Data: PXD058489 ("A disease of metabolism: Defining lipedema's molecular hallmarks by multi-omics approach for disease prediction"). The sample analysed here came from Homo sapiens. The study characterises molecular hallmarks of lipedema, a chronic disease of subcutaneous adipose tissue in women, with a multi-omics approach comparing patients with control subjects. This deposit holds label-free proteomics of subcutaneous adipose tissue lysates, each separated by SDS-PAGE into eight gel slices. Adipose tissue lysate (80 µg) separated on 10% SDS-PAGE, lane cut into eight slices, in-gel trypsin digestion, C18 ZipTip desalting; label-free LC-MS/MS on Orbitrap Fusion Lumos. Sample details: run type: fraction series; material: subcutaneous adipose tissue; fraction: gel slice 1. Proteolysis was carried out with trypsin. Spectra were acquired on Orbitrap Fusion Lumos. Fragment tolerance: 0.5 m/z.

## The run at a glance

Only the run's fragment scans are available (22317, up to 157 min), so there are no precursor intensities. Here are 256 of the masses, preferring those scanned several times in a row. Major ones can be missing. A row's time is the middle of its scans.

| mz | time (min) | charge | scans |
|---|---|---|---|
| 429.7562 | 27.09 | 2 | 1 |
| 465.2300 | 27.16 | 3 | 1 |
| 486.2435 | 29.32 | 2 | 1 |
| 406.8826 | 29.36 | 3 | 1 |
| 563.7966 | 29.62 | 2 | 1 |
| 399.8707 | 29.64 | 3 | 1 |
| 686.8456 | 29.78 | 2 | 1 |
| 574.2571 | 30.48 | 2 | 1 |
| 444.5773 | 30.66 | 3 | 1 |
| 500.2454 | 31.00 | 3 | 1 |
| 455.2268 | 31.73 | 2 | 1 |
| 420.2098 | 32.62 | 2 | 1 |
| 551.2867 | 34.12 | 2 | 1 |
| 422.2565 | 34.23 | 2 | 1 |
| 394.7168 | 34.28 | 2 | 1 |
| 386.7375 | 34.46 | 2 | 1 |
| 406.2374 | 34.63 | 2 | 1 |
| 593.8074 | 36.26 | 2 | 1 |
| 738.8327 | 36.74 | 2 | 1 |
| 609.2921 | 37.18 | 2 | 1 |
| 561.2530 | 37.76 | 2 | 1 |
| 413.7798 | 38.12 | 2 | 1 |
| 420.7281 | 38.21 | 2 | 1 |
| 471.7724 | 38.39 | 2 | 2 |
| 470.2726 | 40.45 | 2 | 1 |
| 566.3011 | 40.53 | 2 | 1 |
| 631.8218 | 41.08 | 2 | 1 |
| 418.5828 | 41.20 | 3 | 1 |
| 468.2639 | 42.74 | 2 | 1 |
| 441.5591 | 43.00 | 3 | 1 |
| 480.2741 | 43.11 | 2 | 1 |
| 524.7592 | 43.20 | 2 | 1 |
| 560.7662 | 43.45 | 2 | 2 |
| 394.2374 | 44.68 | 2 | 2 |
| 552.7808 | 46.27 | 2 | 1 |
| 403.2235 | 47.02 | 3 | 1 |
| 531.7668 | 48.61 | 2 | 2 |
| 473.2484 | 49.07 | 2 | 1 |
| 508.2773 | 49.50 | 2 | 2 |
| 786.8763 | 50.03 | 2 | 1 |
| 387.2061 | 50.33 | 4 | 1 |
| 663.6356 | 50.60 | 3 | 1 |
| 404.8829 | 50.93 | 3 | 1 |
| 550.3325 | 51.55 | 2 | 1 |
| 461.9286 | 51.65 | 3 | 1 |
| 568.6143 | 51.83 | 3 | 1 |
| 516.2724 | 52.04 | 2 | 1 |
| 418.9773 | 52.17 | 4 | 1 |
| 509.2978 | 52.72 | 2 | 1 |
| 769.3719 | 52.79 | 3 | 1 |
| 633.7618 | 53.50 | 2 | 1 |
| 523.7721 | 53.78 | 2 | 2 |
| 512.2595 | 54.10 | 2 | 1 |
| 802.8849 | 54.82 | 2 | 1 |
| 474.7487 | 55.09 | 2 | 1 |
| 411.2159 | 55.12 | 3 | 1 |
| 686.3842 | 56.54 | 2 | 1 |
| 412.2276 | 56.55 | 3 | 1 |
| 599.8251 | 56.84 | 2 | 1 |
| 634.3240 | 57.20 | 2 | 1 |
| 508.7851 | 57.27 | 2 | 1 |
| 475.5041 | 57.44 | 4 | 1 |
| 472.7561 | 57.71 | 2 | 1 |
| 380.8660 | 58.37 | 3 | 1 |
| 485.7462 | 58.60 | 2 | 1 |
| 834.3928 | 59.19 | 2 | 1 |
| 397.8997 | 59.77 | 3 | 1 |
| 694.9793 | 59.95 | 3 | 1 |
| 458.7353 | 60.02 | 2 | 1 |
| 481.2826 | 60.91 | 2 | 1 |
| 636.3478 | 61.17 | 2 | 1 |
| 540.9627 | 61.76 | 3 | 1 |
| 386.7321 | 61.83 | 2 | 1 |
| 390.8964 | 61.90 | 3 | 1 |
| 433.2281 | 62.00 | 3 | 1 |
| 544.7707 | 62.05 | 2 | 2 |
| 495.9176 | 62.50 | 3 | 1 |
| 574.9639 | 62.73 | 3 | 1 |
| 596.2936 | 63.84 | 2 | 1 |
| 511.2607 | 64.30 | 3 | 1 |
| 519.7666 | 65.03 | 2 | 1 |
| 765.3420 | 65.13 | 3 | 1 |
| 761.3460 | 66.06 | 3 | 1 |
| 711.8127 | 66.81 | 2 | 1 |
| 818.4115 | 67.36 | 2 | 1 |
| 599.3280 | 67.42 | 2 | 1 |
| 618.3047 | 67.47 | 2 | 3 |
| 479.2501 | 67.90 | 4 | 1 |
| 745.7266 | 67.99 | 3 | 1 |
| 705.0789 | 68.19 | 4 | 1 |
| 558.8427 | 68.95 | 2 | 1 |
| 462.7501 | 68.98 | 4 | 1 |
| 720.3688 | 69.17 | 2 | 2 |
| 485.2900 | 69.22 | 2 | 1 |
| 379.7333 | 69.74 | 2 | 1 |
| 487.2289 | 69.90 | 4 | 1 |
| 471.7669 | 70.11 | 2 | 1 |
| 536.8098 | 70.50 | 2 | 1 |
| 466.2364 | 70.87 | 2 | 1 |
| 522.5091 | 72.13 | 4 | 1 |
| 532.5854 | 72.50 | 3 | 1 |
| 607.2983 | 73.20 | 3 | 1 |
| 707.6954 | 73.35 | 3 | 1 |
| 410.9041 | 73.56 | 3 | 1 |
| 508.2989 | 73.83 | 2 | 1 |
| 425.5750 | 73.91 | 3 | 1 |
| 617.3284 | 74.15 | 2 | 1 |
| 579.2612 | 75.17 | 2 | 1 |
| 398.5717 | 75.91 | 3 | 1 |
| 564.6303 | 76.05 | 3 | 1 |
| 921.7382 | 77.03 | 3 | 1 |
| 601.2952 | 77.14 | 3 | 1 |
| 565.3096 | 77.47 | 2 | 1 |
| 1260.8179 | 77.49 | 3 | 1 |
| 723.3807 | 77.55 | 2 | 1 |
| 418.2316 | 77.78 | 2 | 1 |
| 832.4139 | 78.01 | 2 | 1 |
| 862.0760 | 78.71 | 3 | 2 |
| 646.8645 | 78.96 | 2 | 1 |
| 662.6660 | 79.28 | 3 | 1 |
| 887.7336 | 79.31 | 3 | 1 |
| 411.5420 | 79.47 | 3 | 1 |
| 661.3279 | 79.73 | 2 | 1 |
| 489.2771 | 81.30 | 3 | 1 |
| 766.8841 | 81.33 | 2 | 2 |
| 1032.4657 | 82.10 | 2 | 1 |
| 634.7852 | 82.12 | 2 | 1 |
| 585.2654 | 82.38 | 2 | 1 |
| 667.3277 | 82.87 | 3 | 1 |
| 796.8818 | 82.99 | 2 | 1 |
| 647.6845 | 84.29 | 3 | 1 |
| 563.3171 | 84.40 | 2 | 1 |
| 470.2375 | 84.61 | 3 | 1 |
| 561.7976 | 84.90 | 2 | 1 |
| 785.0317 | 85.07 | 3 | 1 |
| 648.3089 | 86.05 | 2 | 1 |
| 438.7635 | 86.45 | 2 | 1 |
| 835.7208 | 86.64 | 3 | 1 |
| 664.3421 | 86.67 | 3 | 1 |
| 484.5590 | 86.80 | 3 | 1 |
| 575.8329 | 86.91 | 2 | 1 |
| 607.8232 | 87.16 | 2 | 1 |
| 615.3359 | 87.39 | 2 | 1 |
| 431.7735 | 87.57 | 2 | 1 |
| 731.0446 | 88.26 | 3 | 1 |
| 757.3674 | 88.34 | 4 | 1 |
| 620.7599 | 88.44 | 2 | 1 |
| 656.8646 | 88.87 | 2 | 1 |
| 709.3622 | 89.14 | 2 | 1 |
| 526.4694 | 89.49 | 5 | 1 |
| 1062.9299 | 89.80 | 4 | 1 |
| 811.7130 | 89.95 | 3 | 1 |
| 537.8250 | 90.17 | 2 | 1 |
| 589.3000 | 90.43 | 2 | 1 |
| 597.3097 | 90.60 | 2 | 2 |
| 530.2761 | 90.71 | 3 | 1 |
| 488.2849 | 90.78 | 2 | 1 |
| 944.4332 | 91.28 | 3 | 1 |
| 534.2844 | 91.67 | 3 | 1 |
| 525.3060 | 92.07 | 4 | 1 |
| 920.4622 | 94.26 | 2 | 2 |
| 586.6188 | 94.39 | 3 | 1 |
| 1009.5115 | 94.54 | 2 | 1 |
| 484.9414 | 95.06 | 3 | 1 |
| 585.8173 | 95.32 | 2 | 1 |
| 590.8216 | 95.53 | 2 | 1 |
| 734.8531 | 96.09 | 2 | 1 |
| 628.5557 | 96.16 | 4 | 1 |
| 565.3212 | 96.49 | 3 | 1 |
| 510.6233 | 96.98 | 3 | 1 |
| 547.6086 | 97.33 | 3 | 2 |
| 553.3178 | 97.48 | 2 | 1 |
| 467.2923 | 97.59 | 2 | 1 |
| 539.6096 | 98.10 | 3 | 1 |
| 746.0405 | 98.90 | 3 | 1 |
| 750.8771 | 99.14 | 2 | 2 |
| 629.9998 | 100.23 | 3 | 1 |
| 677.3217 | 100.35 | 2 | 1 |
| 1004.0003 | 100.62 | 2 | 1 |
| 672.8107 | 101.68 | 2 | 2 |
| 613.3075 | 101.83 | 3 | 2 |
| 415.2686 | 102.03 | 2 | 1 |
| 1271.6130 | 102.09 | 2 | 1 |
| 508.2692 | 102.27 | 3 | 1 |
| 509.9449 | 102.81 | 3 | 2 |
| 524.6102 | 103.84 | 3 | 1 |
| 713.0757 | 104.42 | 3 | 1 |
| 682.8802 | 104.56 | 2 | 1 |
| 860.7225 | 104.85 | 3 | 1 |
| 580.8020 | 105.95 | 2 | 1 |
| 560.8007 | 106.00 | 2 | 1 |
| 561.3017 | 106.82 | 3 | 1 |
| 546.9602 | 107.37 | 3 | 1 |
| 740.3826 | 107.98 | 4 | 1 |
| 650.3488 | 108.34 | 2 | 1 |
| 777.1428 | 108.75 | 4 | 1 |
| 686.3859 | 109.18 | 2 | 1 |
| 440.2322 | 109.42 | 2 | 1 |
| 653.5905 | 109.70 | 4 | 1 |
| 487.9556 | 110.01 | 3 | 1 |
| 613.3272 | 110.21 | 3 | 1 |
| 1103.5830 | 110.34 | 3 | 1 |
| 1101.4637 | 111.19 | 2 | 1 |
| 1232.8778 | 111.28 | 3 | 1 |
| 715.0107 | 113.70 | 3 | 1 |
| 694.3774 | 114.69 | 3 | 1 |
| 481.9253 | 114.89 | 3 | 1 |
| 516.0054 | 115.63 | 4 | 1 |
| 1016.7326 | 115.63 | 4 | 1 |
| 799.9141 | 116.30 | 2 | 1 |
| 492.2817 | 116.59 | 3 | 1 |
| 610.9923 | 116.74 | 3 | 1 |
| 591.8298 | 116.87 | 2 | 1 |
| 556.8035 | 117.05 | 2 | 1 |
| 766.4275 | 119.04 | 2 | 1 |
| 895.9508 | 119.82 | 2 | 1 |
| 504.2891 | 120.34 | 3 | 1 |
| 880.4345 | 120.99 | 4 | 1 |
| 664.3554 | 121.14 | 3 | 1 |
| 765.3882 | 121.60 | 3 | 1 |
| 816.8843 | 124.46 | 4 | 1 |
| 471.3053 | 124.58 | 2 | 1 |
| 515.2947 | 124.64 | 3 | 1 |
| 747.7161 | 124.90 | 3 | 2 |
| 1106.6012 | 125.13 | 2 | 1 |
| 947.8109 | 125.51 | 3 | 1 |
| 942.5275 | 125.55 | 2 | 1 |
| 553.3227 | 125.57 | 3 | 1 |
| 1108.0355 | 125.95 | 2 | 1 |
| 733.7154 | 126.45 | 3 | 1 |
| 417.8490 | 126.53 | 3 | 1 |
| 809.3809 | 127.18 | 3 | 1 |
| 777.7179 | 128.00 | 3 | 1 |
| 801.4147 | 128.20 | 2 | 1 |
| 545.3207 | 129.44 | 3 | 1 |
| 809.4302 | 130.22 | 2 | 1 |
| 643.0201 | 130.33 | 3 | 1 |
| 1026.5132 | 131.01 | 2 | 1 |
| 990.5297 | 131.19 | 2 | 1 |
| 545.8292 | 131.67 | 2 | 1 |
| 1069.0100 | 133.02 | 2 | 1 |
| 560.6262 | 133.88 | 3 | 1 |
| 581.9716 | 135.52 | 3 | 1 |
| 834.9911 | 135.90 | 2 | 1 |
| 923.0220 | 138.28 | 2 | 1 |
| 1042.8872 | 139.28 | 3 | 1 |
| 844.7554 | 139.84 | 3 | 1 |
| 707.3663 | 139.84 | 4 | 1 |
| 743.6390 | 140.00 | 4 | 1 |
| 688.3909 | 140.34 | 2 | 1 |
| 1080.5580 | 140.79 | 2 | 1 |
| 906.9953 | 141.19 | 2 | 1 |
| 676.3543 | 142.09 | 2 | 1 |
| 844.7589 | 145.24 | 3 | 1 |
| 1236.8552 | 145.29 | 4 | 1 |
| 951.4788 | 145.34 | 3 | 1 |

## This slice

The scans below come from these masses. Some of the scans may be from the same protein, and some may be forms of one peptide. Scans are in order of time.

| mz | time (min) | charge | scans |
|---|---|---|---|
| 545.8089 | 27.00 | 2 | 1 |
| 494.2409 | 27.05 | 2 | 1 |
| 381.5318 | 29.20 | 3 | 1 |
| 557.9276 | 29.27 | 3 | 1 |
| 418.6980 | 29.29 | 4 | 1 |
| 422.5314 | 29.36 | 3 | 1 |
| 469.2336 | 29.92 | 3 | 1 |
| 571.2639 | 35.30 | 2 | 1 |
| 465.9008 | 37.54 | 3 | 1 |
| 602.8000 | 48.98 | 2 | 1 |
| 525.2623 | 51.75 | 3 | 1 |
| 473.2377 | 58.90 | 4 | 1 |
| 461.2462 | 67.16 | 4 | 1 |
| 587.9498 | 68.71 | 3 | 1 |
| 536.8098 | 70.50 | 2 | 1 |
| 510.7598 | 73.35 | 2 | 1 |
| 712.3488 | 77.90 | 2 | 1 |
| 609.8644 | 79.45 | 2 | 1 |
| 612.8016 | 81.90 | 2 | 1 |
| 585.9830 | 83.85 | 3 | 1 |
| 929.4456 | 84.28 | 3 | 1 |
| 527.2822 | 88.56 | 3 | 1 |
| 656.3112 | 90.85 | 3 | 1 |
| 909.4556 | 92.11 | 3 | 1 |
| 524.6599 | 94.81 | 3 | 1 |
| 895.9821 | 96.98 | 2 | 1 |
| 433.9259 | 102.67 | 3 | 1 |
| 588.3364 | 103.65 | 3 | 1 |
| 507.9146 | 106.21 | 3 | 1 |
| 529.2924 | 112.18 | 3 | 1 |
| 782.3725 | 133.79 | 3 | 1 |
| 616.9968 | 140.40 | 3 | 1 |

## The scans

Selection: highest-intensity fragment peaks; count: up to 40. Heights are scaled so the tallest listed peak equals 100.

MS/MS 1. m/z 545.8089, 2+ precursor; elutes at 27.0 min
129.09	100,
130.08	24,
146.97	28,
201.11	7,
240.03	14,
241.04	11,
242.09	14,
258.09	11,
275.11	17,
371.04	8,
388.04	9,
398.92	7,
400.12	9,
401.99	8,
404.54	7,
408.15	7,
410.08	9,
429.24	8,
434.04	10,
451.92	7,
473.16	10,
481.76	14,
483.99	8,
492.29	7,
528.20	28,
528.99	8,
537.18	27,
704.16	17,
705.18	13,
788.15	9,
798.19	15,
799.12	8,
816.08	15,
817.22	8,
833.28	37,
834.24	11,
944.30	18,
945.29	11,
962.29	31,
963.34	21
Best match: KEEGTGTLKK [near certain]
Source protein: Talin-2 (TLN2, Q9Y4G6)
Fragment ions: 129.09 is y1-H2O or y2-H2O 2+ | 146.97 is y1 | 240.03 is b2-H2O | 258.09 is b2 or y2-NH3 | 275.11 is y2 | 371.04 is y3-NH3 | 388.04 is y3 | 408.15 is y8-H2O 2+ | 481.76 is y9 2+ | 528.20 is y5-H2O or b5-NH3 | 704.16 is y7 | 798.19 is b8-H2O | 816.08 is b8 | 817.22 is b8 isotope | 833.28 is y8 | 834.24 is y8 isotope | 944.30 is b9 | 945.29 is b9 isotope | 962.29 is y9 | 963.34 is y9 isotope

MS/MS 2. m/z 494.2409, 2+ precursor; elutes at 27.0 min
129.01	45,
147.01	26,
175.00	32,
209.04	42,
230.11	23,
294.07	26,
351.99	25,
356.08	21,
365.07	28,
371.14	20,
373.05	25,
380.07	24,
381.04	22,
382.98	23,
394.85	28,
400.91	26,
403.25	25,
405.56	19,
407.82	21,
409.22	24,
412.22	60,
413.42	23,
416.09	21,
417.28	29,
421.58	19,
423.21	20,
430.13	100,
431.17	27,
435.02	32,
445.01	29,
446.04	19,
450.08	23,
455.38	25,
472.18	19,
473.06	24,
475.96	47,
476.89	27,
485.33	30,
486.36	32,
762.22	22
Best match: not identified

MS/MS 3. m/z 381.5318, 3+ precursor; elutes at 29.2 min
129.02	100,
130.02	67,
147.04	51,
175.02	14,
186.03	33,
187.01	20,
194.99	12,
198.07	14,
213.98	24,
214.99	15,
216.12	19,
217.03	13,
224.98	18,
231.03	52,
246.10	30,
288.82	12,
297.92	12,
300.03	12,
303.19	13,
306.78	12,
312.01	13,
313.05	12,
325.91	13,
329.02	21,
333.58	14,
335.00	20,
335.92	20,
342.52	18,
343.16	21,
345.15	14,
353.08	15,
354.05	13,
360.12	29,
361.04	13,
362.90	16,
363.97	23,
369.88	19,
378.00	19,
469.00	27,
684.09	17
Best match: SKHSEDVNVK [near certain]
Source protein: Monocarboxylate transporter 2 (SLC16A7, O60669)
Fragment ions: 129.02 is y1-H2O | 147.04 is y1 | 198.07 is b2-H2O | 216.12 is b2 | 246.10 is y2 | 333.58 is b6-H2O 2+ | 342.52 is b6 2+ | 353.08 is b3 | 360.12 is y3

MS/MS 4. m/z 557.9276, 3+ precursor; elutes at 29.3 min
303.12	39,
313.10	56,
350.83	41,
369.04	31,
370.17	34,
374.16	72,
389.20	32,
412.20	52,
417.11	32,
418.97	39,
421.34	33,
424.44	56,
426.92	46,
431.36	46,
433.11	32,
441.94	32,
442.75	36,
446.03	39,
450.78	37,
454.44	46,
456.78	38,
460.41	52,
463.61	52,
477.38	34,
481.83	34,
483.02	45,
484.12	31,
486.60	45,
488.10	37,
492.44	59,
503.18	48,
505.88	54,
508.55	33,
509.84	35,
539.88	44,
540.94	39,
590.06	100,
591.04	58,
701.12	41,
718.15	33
Best match: EKEHASGSGAQSEAAGR [very likely]
Source protein: Nuclear mitotic apparatus protein 1 (NUMA1, Q14980)
Fragment ions: 303.12 is y3 | 374.16 is y4 | 503.18 is y5 | 590.06 is y6 | 718.15 is y7

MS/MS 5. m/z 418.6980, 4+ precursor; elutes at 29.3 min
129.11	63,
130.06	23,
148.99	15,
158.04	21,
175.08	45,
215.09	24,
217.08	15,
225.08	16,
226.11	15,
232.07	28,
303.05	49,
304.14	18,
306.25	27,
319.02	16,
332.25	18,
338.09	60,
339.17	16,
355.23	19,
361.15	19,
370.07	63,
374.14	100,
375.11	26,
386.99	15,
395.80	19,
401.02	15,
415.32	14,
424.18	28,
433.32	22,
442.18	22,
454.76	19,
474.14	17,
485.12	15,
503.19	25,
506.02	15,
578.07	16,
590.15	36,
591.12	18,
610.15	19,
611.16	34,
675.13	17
Same neutral mass as scan 4, in a different charge state and at about the same time. The peaks in common include scan 4's y3, y4, y5 and y6.
Best match: EKEHASGSGAQSEAAGR [near certain]
Source protein: Nuclear mitotic apparatus protein 1 (NUMA1, Q14980)
Fragment ions: 158.04 is y1-NH3 | 175.08 is y1 | 215.09 is y2-NH3 | 232.07 is y2 | 303.05 is y3 | 370.07 is b7 2+ or b3-NH3 | 374.14 is y4 | 375.11 is y4 isotope | 424.18 is y9 2+ | 442.18 is b9 2+ | 503.19 is y5 | 590.15 is y6 | 591.12 is y6 isotope

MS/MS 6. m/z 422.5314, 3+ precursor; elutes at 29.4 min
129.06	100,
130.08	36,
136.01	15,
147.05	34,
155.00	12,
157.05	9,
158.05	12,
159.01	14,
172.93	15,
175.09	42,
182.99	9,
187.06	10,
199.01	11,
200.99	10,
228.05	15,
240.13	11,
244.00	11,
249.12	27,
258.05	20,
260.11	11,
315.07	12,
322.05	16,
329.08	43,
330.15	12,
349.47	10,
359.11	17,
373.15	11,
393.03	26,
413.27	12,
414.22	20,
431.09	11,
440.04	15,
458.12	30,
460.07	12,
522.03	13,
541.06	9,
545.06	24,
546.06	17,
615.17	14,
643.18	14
Best match: VKADQDSEAM[+15.9949]R [near certain]
Source protein: Talin-2 (TLN2, Q9Y4G6)
Fragment ions: 157.05 is y1-H2O | 175.09 is y1 | 228.05 is b2 | 322.05 is y2 | 329.08 is b6 2+ | 393.03 is y3 | 414.22 is b4 | 522.03 is y4

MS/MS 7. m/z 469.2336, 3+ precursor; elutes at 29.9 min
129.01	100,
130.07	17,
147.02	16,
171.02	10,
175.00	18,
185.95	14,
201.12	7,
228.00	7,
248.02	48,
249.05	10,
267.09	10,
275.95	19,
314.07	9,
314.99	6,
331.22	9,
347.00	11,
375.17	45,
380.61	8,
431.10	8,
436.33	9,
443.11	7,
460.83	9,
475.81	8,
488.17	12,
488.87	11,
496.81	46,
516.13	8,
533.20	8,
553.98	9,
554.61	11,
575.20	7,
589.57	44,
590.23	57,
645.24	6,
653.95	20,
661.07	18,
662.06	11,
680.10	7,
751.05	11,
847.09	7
Relative to scan 6, the neutral mass is about 140.11 Da heavier. Recurring here: scan 6's b2 and y1. Moved by the same mass: that scan's y3 to 533.20 (y4 here).
Best match: VKADQDSEAMRR [near certain]
Source protein: Talin-2 (TLN2, Q9Y4G6)
Fragment ions: 175.00 is y1 | 228.00 is b2 | 267.09 is y4 2+ | 314.07 is y2-NH3 | 331.22 is y2 | 375.17 is y6 2+ | 436.33 is y11 3+ | 496.81 is y8 2+ | 516.13 is y4-NH3 | 533.20 is y4 | 554.61 is y9 2+ | 590.23 is y10 2+ | 653.95 is y11 2+

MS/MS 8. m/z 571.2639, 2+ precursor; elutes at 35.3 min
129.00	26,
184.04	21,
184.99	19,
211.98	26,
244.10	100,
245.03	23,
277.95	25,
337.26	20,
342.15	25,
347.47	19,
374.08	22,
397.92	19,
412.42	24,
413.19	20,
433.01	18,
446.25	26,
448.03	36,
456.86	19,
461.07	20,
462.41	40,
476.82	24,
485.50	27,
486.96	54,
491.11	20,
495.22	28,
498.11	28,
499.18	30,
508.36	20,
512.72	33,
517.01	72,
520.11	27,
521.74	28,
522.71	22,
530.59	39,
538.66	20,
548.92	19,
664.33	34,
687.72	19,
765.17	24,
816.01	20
Best match: QTM[+15.9949]TYEQPK [near certain]
Source protein: Multimerin-1 (MMRN1, Q13201)
Fragment ions: 129.00 is y1-H2O | 211.98 is b2-H2O | 244.10 is y2 | 456.86 is y7 2+ | 461.07 is b4-NH3 | 664.33 is y5 | 765.17 is y6

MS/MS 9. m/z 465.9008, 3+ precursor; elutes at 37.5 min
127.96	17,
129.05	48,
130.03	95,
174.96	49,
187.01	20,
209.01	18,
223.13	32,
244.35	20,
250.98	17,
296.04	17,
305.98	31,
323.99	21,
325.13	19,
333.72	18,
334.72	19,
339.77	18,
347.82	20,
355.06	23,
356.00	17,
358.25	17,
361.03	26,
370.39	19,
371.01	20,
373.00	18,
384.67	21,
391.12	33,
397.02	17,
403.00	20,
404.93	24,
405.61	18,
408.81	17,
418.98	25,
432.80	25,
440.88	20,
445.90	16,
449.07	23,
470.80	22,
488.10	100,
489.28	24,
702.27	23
Best match: M[+15.9949]SIPM[+15.9949]DGTAVITK [toss-up]
Source protein: Calicin (CCIN, Q13939), if the peptide is right
Fragment ions: 129.05 is y1-H2O | 223.13 is b4 2+ | 403.00 is y8 2+

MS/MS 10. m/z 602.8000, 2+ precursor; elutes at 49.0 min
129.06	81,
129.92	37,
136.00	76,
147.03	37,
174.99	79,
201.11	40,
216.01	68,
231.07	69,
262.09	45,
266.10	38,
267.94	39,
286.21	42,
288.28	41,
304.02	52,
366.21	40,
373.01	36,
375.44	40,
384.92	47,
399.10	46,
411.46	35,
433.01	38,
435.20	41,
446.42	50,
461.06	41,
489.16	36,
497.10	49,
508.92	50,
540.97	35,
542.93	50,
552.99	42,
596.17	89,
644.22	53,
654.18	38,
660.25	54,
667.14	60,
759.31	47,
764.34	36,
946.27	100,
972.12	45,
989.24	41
Best match: SQDDVNK[+43.0058]ISR [very likely]
Source protein: Collagen alpha-1(XIV) chain (COL14A1, Q05707)
Fragment ions: 174.99 is y1 | 216.01 is b2 | 262.09 is y2 | 660.25 is y5 | 759.31 is y6 | 989.24 is y8

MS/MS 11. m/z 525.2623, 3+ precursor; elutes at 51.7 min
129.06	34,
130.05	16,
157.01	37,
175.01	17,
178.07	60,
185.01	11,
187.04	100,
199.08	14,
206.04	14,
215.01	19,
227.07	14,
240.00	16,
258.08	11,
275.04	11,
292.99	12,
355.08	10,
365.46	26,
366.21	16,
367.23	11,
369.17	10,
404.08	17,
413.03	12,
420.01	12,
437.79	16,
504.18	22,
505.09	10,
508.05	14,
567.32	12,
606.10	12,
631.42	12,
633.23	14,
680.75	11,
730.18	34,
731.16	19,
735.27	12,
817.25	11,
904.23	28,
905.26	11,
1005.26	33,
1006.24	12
Best match: DVPEKTSSPEESIR [near certain]
Source protein: Talin-2 (TLN2, Q9Y4G6)
Fragment ions: 157.01 is y1-H2O | 175.01 is y1 | 187.04 is a2 | 215.01 is b2 | 504.18 is y4 | 567.32 is y10 2+ | 633.23 is y5 | 680.75 is y12 2+ | 730.18 is y6 | 731.16 is y6 isotope | 817.25 is y7 | 904.23 is y8 | 905.26 is y8 isotope | 1005.26 is y9 | 1006.24 is y9 isotope

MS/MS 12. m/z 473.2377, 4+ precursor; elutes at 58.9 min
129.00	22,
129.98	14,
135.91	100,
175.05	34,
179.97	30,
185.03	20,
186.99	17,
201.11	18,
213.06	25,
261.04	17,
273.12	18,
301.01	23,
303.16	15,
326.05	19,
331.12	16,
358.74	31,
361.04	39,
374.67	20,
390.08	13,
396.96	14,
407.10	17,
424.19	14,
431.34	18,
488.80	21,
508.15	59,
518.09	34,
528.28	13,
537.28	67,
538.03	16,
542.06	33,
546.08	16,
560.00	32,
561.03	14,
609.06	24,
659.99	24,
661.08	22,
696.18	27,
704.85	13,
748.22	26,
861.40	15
Best match: LM[+15.9949]EQLGEPDLSDKDRK [near certain]
Source protein: Acetyl-CoA carboxylase 2 (ACACB, O00763)
Fragment ions: 129.00 is y1-H2O | 261.04 is b2 | 303.16 is y2 | 331.12 is y5 2+ | 358.74 is y9 3+ | 374.67 is y6 2+ | 390.08 is b3 | 431.34 is y7 2+ | 488.80 is y8 2+ | 518.09 is b4 | 528.28 is y4-H2O or y9-H2O 2+ | 537.28 is y9 2+ | 546.08 is y4 | 748.22 is y6 | 861.40 is y7

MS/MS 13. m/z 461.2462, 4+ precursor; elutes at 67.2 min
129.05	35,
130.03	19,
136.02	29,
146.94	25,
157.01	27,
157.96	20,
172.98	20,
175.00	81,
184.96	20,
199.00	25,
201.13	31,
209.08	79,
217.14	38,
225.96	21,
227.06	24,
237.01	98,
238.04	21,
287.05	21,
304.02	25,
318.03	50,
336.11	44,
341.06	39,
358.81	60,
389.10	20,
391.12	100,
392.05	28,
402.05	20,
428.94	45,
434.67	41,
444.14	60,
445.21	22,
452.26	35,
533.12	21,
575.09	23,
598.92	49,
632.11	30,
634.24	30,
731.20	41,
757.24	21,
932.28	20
Best match: HVVPAQVHVN[+0.9840]GGALASER [very likely]
Source protein: Tensin-1 (TNS1, Q9HBL0)
Fragment ions: 157.01 is y1-H2O | 175.00 is y1 | 209.08 is a2 | 217.14 is b4 2+ | 237.01 is b2 | 287.05 is y2-NH3 | 304.02 is y2 | 336.11 is b3 | 391.12 is y3 | 392.05 is y3 isotope | 434.67 is b8 2+ | 575.09 is y5 | 598.92 is b12 2+ | 632.11 is b6 | 634.24 is b13 2+ | 731.20 is b7

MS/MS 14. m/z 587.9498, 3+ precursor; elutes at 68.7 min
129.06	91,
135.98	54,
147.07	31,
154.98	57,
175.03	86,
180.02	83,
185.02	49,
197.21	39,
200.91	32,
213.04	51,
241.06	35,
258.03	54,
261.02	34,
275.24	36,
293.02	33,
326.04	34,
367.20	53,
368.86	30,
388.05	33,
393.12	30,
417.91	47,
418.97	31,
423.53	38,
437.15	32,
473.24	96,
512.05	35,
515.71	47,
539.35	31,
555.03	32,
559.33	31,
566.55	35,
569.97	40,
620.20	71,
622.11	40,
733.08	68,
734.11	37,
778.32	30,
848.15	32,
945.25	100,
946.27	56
Relative to scan 12, this peptide measures about 128.09 Da lighter. Recurring here: scan 12's b2. Moved by the same mass, divided by the ion's charge: scan 12's y2 to 175.03 (y1 here), y4 to 417.91 (y3 here), y6 to 620.20 (y5 here), y7 to 733.08 (y6 here), y9 2+ to 473.24 (y8 2+ here).
Best match: LM[+15.9949]EQLGEPDLSDKDR [near certain]
Source protein: Acetyl-CoA carboxylase 2 (ACACB, O00763)
Fragment ions: 175.03 is y1 | 261.02 is b2 | 417.91 is y3 | 473.24 is y8 2+ | 566.55 is y10 2+ | 620.20 is y5 | 733.08 is y6 | 734.11 is y6 isotope | 848.15 is y7 | 945.25 is y8 | 946.27 is y8 isotope

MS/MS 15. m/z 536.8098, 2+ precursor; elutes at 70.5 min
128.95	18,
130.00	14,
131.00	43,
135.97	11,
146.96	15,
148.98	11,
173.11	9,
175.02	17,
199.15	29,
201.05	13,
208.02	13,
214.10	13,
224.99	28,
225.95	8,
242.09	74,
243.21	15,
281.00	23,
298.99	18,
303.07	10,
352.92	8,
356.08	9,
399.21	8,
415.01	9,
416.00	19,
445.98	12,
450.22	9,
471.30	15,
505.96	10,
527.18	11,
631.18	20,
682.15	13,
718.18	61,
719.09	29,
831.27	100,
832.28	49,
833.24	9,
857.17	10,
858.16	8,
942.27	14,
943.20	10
Best match: LQISTNLQR [near certain]
Source protein: DNA repair protein RAD50 (RAD50, Q92878)
Fragment ions: 175.02 is y1 | 214.10 is a2 | 224.99 is b2-NH3 | 242.09 is b2 | 303.07 is y2 | 416.00 is y3 | 631.18 is y5 | 718.18 is y6 | 719.09 is y6 isotope | 831.27 is y7 | 832.28 is y7 isotope | 942.27 is y8-NH3 | 943.20 is y8-NH3 isotope

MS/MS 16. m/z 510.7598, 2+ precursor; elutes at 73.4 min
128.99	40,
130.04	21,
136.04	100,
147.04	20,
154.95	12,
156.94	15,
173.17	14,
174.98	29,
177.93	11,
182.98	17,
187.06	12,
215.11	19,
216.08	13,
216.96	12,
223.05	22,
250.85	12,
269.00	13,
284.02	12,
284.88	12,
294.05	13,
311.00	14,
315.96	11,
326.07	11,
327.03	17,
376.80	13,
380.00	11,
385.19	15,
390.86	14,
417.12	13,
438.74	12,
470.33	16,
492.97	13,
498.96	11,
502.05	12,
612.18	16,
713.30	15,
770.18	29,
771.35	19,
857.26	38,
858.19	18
Best match: YSSALNTHK [near certain]
Source protein: Zinc finger protein 93 (ZNF93, P35789)
Fragment ions: 128.99 is y1-H2O | 147.04 is y1 | 223.05 is a2 | 250.85 is b2 | 284.02 is y2 | 385.19 is y3 | 498.96 is y4 | 612.18 is y5 | 770.18 is y7 | 857.26 is y8 | 858.19 is y8 isotope

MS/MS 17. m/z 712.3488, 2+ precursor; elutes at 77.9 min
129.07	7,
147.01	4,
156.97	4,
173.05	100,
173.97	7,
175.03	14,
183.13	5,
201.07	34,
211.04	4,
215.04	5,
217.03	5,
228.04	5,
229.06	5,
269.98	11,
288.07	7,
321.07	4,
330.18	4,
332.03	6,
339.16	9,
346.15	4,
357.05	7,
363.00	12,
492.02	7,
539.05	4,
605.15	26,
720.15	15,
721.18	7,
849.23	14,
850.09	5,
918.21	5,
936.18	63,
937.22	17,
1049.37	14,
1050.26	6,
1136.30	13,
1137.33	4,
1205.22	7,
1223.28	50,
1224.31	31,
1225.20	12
Best match: TVSSLSEDLESTR [near certain]
Source protein: Multimerin-1 (MMRN1, Q13201)
Fragment ions: 156.97 is y1-H2O | 173.05 is a2 | 175.03 is y1 | 183.13 is b2-H2O | 201.07 is b2 | 269.98 is b3-H2O | 288.07 is b3 | 346.15 is y3-NH3 | 357.05 is b4-H2O | 363.00 is y3 | 492.02 is y4 | 605.15 is y5 | 720.15 is y6 | 721.18 is y6 isotope | 849.23 is y7 | 850.09 is y7 isotope | 918.21 is y8-H2O | 936.18 is y8 | 937.22 is y8 isotope | 1049.37 is y9 | 1050.26 is y9 isotope | 1136.30 is y10 | 1137.33 is y10 isotope | 1223.28 is y11 | 1224.31 is y11 isotope

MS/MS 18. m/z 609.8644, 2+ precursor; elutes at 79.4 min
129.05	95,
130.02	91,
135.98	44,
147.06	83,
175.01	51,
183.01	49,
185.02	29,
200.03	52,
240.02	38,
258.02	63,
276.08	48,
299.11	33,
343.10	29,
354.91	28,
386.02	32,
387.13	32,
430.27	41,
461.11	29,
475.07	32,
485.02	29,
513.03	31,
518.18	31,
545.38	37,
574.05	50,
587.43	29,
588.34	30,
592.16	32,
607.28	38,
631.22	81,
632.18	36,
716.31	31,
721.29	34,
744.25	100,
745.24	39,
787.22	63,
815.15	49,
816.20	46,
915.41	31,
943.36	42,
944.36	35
Best match: RITFLIAQEK [very likely]
Source protein: Acetyl-CoA carboxylase 2 (ACACB, O00763)
Fragment ions: 129.05 is a1 | 147.06 is y1 | 276.08 is y2 | 343.10 is a3 | 475.07 is y4 | 518.18 is b4 | 588.34 is y5 | 631.22 is b5 | 632.18 is b5 isotope | 744.25 is b6 | 745.24 is b6 isotope | 815.15 is b7 | 943.36 is b8

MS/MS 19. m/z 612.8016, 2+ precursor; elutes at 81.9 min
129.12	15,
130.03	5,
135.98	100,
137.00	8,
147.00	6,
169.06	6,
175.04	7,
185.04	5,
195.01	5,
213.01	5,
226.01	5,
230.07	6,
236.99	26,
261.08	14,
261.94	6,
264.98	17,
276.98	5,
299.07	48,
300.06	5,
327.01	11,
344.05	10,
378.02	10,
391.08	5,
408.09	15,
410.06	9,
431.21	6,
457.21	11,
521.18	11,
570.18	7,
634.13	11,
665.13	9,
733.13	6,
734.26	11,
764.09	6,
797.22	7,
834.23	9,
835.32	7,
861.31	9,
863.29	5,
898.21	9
Best match: YYTYLIM[+15.9949]NK [very likely]
Source protein: Complement C3 (C3, P01024)
Fragment ions: 147.00 is y1 | 261.08 is y2 | 299.07 is a2 | 327.01 is b2 | 391.08 is y3-NH3 | 408.09 is y3 | 410.06 is b3-H2O | 521.18 is y4 | 634.13 is y5 | 797.22 is y6

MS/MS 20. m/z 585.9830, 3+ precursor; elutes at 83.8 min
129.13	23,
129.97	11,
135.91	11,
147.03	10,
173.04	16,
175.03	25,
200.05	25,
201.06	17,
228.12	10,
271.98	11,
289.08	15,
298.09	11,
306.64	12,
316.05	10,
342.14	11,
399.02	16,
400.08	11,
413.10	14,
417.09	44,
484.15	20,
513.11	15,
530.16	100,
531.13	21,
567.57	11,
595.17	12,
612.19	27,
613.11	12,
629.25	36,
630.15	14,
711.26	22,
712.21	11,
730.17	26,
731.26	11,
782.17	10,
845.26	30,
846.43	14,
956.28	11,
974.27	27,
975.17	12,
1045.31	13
Best match: AKNVAQVAEDTVLQNR [near certain]
Source protein: Talin-2 (TLN2, Q9Y4G6)
Fragment ions: 175.03 is y1 | 200.05 is b2 | 271.98 is y2-NH3 | 289.08 is y2 | 306.64 is b6 2+ | 399.02 is y3-H2O | 413.10 is b4 | 417.09 is y3 | 484.15 is b5 | 513.11 is y4-NH3 | 530.16 is y4 | 531.13 is y4 isotope | 595.17 is b6-NH3 | 612.19 is b6 | 613.11 is b6 isotope | 629.25 is y5 | 630.15 is y5 isotope | 711.26 is b7 | 712.21 is b7 isotope | 730.17 is y6 | 731.26 is y6 isotope | 782.17 is b8 or b15-H2O 2+ | 845.26 is y7 | 846.43 is y7 isotope | 974.27 is y8 | 975.17 is y8 isotope | 1045.31 is y9

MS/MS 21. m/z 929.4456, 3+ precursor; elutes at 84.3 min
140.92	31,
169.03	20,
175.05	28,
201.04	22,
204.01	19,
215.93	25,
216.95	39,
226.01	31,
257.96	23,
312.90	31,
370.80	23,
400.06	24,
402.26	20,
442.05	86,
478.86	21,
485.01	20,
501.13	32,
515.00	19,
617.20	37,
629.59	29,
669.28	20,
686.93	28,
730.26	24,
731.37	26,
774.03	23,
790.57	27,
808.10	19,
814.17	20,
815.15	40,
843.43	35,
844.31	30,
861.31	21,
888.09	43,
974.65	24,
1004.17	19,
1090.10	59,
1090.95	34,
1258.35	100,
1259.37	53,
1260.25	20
Best match: SKSEANLIPSQEPFPASDNSGETPQR [near certain]
Source protein: Acetyl-CoA carboxylase 2 (ACACB, O00763)
Fragment ions: 175.05 is y1 | 215.93 is b2 | 216.95 is b4 2+ | 400.06 is y3 | 485.01 is b5-H2O | 501.13 is y4 | 617.20 is b6 | 629.59 is y12 2+ | 669.28 is y6-H2O | 730.26 is b7 | 774.03 is y7 | 843.43 is b8 | 888.09 is y8 | 1090.10 is y10 | 1090.95 is y10 isotope | 1258.35 is y12 | 1259.37 is y12 isotope

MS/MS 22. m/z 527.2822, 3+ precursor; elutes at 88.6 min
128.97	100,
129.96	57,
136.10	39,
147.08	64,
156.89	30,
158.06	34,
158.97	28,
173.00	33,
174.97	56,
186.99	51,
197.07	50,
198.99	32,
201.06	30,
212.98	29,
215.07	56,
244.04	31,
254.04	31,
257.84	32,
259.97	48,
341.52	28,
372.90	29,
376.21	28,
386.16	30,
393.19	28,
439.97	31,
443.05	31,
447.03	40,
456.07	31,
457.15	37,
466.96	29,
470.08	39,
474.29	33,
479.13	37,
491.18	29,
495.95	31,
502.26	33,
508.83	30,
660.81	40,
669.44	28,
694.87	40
Best match: unidentified

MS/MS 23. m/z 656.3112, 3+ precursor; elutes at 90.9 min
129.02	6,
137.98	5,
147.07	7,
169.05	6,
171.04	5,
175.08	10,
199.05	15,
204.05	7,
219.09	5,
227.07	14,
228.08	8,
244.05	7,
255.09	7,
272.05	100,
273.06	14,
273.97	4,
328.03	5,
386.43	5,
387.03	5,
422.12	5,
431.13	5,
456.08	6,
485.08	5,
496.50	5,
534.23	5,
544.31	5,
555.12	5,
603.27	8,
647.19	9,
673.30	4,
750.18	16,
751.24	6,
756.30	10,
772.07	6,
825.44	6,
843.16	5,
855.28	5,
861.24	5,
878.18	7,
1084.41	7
Best match: IGTDGTQVAM[+15.9949]VQFTDDPR [near certain]
Source protein: Collagen alpha-1(XIV) chain (COL14A1, Q05707)
Fragment ions: 171.04 is b2 | 175.08 is y1 | 244.05 is a3 | 272.05 is y2 or b3 | 422.12 is b9 2+ | 485.08 is y4-NH3 | 603.27 is y5 | 673.30 is b7 | 750.18 is y6 | 751.24 is y6 isotope | 843.16 is b9 | 861.24 is y7-NH3 | 878.18 is y7

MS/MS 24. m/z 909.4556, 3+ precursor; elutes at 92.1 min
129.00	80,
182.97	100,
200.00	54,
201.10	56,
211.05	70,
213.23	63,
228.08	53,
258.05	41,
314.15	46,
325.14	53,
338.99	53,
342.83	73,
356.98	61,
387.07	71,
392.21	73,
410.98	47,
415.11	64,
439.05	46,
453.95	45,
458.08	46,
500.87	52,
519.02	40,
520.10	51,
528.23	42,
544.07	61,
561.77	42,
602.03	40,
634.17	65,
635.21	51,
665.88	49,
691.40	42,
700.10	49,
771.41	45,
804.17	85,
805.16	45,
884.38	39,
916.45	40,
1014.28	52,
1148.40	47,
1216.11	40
Best match: AKTQDGVALEIQPLNSQEGIDNEEK [very likely]
Source protein: Plasma membrane calcium-transporting ATPase 4 (ATP2B4, P23634)
Fragment ions: 129.00 is y1-H2O | 182.97 is b2-NH3 | 200.00 is b2 | 519.02 is y4 | 544.07 is b5 | 634.17 is y5 | 700.10 is b7 | 804.17 is y7 | 805.16 is y7 isotope | 884.38 is b9 | 1014.28 is y18 2+ | 1148.40 is y10

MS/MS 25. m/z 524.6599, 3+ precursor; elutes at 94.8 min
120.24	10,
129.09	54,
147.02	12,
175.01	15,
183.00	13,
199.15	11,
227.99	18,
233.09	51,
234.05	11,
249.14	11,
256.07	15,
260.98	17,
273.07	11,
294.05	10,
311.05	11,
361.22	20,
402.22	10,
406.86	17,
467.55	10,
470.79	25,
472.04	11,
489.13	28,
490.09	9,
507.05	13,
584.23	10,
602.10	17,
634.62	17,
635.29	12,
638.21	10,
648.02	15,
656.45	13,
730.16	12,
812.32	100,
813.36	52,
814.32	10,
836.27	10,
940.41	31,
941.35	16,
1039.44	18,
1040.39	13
Best match: no reliable match

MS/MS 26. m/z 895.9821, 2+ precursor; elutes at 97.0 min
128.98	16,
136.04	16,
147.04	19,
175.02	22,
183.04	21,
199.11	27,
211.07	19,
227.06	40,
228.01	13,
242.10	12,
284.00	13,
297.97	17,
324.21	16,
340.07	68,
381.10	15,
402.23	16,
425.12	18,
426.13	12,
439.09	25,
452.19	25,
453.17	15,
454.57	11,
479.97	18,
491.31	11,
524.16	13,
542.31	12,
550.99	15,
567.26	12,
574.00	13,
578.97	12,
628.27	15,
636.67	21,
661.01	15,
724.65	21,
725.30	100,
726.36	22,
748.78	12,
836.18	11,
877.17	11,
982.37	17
Best match: IPELVQEGAEPPEGVVK [near certain]
Source protein: KN motif and ankyrin repeat domain-containing protein 4 (KANK4, Q5T7N3)
Fragment ions: 128.98 is y1-H2O | 147.04 is y1 | 183.04 is a2 | 211.07 is b2 | 340.07 is b3 | 402.23 is y4 | 425.12 is a4 | 453.17 is b4 | 524.16 is a5 | 628.27 is y6 | 725.30 is y7 | 726.36 is y7 isotope | 982.37 is y10

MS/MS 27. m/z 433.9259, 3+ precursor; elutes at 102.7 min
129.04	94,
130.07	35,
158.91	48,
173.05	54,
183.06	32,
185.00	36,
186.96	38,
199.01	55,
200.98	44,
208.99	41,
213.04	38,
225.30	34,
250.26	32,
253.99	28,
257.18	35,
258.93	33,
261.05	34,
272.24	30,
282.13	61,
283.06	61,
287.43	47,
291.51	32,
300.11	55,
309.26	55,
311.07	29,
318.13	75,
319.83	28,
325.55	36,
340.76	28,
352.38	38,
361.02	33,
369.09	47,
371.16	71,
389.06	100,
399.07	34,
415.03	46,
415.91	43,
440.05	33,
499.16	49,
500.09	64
Best match: VSLVLSALQAGNK [near certain]
Source protein: Talin-2 (TLN2, Q9Y4G6)
Fragment ions: 186.96 is b2 | 261.05 is y2 | 272.24 is a3 | 318.13 is y3 | 389.06 is y4 | 399.07 is b4

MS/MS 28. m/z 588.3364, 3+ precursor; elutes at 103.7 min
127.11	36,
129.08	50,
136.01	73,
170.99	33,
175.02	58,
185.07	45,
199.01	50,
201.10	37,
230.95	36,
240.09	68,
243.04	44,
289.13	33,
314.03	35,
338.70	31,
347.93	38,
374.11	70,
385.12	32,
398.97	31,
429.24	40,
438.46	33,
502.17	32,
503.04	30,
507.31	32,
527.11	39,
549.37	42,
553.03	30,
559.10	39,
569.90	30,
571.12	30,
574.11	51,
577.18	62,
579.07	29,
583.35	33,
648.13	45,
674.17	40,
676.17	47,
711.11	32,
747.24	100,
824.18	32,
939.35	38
Best match: K[+43.0058]LNQALLDLHALGSAR [likely]
Source protein: Ferritin light chain (FTL, P02792), if the peptide is right
Fragment ions: 175.02 is y1 | 314.03 is y9 3+ | 574.11 is y6 | 583.35 is y11 2+ | 711.11 is y7 | 939.35 is y9 or b8

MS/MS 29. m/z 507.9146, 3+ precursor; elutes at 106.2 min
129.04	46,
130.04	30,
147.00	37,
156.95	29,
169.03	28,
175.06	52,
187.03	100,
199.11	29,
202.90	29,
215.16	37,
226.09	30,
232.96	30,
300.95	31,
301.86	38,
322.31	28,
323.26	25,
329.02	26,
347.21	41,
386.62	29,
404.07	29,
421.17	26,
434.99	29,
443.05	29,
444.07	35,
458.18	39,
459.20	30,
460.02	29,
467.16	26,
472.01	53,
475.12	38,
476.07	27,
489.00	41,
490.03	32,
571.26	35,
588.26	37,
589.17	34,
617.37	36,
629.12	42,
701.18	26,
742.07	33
Best match: DVMEGSAMLIQEAK [near certain]
Source protein: Talin-2 (TLN2, Q9Y4G6)
Fragment ions: 129.04 is y1-H2O | 147.00 is y1 | 187.03 is a2 | 215.16 is b2 | 329.02 is y3-H2O or b3-NH3 | 347.21 is y3 | 475.12 is y4 or b4 | 588.26 is y5 | 701.18 is y6

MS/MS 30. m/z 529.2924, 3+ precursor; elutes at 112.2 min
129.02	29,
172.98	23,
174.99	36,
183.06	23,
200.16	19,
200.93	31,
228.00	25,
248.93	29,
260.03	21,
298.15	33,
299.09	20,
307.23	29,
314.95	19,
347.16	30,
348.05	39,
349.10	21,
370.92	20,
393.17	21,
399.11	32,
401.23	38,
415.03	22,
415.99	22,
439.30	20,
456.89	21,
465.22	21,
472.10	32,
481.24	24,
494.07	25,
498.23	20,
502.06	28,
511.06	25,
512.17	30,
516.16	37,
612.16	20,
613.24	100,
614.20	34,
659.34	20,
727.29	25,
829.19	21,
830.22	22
Best match: M[+15.9949]TVPISITNPDLLR [near certain]
Source protein: Acetyl-CoA carboxylase 2 (ACACB, O00763)
Fragment ions: 174.99 is y1 | 248.93 is b2 | 307.23 is y5 2+ | 348.05 is b3 | 401.23 is y3 | 415.03 is y7 2+ | 498.23 is y4-H2O | 516.16 is y4 | 613.24 is y5 | 614.20 is y5 isotope | 727.29 is y6

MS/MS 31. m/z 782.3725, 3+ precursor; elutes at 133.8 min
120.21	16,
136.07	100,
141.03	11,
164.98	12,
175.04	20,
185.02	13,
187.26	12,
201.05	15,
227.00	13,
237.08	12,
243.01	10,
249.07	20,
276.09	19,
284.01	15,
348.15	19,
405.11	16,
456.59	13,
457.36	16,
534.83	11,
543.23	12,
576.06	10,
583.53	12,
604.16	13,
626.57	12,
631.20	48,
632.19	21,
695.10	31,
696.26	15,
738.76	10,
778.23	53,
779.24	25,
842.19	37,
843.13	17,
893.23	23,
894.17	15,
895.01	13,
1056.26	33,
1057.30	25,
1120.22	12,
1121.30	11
Best match: FQAQTLGTTYIYDFPEM[+15.9949]FR selected as M+1 [likely]
Source protein: Acetyl-CoA carboxylase 2 (ACACB, O00763), if the peptide is right
Fragment ions: 136.07 is Imm-Y | 175.04 is y1 | 276.09 is b2 | 348.15 is y5 2+ | 576.06 is b5 | 695.10 is y5 | 696.26 is y5 isotope | 842.19 is y6 | 843.13 is y6 isotope | 1120.22 is y8

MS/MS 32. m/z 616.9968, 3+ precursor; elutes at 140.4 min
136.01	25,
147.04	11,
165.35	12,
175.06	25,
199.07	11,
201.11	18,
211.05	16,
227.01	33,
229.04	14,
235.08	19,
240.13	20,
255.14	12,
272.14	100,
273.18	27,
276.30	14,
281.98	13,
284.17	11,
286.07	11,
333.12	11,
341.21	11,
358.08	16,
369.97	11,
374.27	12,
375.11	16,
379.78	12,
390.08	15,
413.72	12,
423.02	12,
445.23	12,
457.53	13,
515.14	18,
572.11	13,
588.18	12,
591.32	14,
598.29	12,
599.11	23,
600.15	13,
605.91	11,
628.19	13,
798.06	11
Best match: [+42.0106]-TEGVLPGLYLGNFIDAK [very likely]
Source protein: Dual specificity protein phosphatase 15 (DUSP15, Q9H1R2)
Fragment ions: 136.01 is Imm-Y | 147.04 is y1 | 201.11 is y2-NH3 | 255.14 is b2-H2O | 272.14 is b5 2+ | 333.12 is y3 | 572.11 is b11 2+ | 605.91 is y11 2+

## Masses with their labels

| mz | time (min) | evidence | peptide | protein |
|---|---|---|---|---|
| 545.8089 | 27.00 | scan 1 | KEEGTGTLKK | TLN2 |
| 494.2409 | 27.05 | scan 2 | no label | - |
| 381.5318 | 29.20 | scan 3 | SKHSEDVNVK | SLC16A7 |
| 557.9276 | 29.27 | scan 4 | EKEHASGSGAQSEAAGR | NUMA1 |
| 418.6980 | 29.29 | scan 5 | EKEHASGSGAQSEAAGR | NUMA1 |
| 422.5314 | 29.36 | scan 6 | VKADQDSEAM[+15.9949]R | TLN2 |
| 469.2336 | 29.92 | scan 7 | VKADQDSEAMRR | TLN2 |
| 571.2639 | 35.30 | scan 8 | QTM[+15.9949]TYEQPK | MMRN1 |
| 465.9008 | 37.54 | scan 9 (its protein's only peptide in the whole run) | M[+15.9949]SIPM[+15.9949]DGTAVITK (only a guess) | CCIN, if the peptide is right (rests on one peptide) |
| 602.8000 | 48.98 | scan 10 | SQDDVNK[+43.0058]ISR | COL14A1 |
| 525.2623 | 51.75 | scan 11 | DVPEKTSSPEESIR | TLN2 |
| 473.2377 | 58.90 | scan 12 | LM[+15.9949]EQLGEPDLSDKDRK | ACACB |
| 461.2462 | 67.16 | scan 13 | HVVPAQVHVN[+0.9840]GGALASER | TNS1 |
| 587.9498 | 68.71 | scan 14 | LM[+15.9949]EQLGEPDLSDKDR | ACACB |
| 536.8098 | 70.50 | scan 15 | LQISTNLQR | RAD50 |
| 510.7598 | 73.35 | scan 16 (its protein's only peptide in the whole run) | YSSALNTHK | ZNF93 (rests on one peptide) |
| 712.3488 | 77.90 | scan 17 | TVSSLSEDLESTR | MMRN1 |
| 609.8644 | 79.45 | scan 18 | RITFLIAQEK | ACACB |
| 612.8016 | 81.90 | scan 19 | YYTYLIM[+15.9949]NK | C3 |
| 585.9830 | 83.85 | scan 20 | AKNVAQVAEDTVLQNR | TLN2 |
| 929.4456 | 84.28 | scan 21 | SKSEANLIPSQEPFPASDNSGETPQR | ACACB |
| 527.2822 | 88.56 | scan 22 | no label | - |
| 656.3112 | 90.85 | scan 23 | IGTDGTQVAM[+15.9949]VQFTDDPR | COL14A1 |
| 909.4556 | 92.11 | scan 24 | AKTQDGVALEIQPLNSQEGIDNEEK | ATP2B4 |
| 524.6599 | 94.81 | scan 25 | no label | - |
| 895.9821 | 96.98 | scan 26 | IPELVQEGAEPPEGVVK | KANK4 |
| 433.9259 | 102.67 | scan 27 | VSLVLSALQAGNK | TLN2 |
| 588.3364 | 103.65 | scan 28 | K[+43.0058]LNQALLDLHALGSAR (uncertain) | FTL, if the peptide is right |
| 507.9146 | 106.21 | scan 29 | DVMEGSAMLIQEAK | TLN2 |
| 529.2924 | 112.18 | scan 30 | M[+15.9949]TVPISITNPDLLR | ACACB |
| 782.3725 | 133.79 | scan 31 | FQAQTLGTTYIYDFPEM[+15.9949]FR selected as M+1 (uncertain) | ACACB, if the peptide is right |
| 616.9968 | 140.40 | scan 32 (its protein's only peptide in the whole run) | [+42.0106]-TEGVLPGLYLGNFIDAK | DUSP15 (rests on one peptide) |

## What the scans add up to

- Scans 1, 6, 7, 11, 20, 27 and 29: 7 peptides of Talin-2 (TLN2, Q9Y4G6). These scans cover residues 140-149, 689-704, 1159-1172, 1962-1974, 2165-2178 and 2445-2456 of its 2542 residues.
- Scans 8 and 17: 2 peptides of Multimerin-1 (MMRN1, Q13201). These scans cover residues 412-424 and 661-669 of its 1228 residues.
- Scans 10 and 23: 2 peptides of Collagen alpha-1(XIV) chain (COL14A1, Q05707). These scans cover residues 1065-1082 and 1146-1155 of its 1796 residues.
- Scans 12, 14, 18, 21 and 30: 5 peptides of Acetyl-CoA carboxylase 2 (ACACB, O00763). These scans cover residues 35-60, 1335-1348, 1460-1469 and 2258-2273 of its 2458 residues. Scan 31 may belong here too.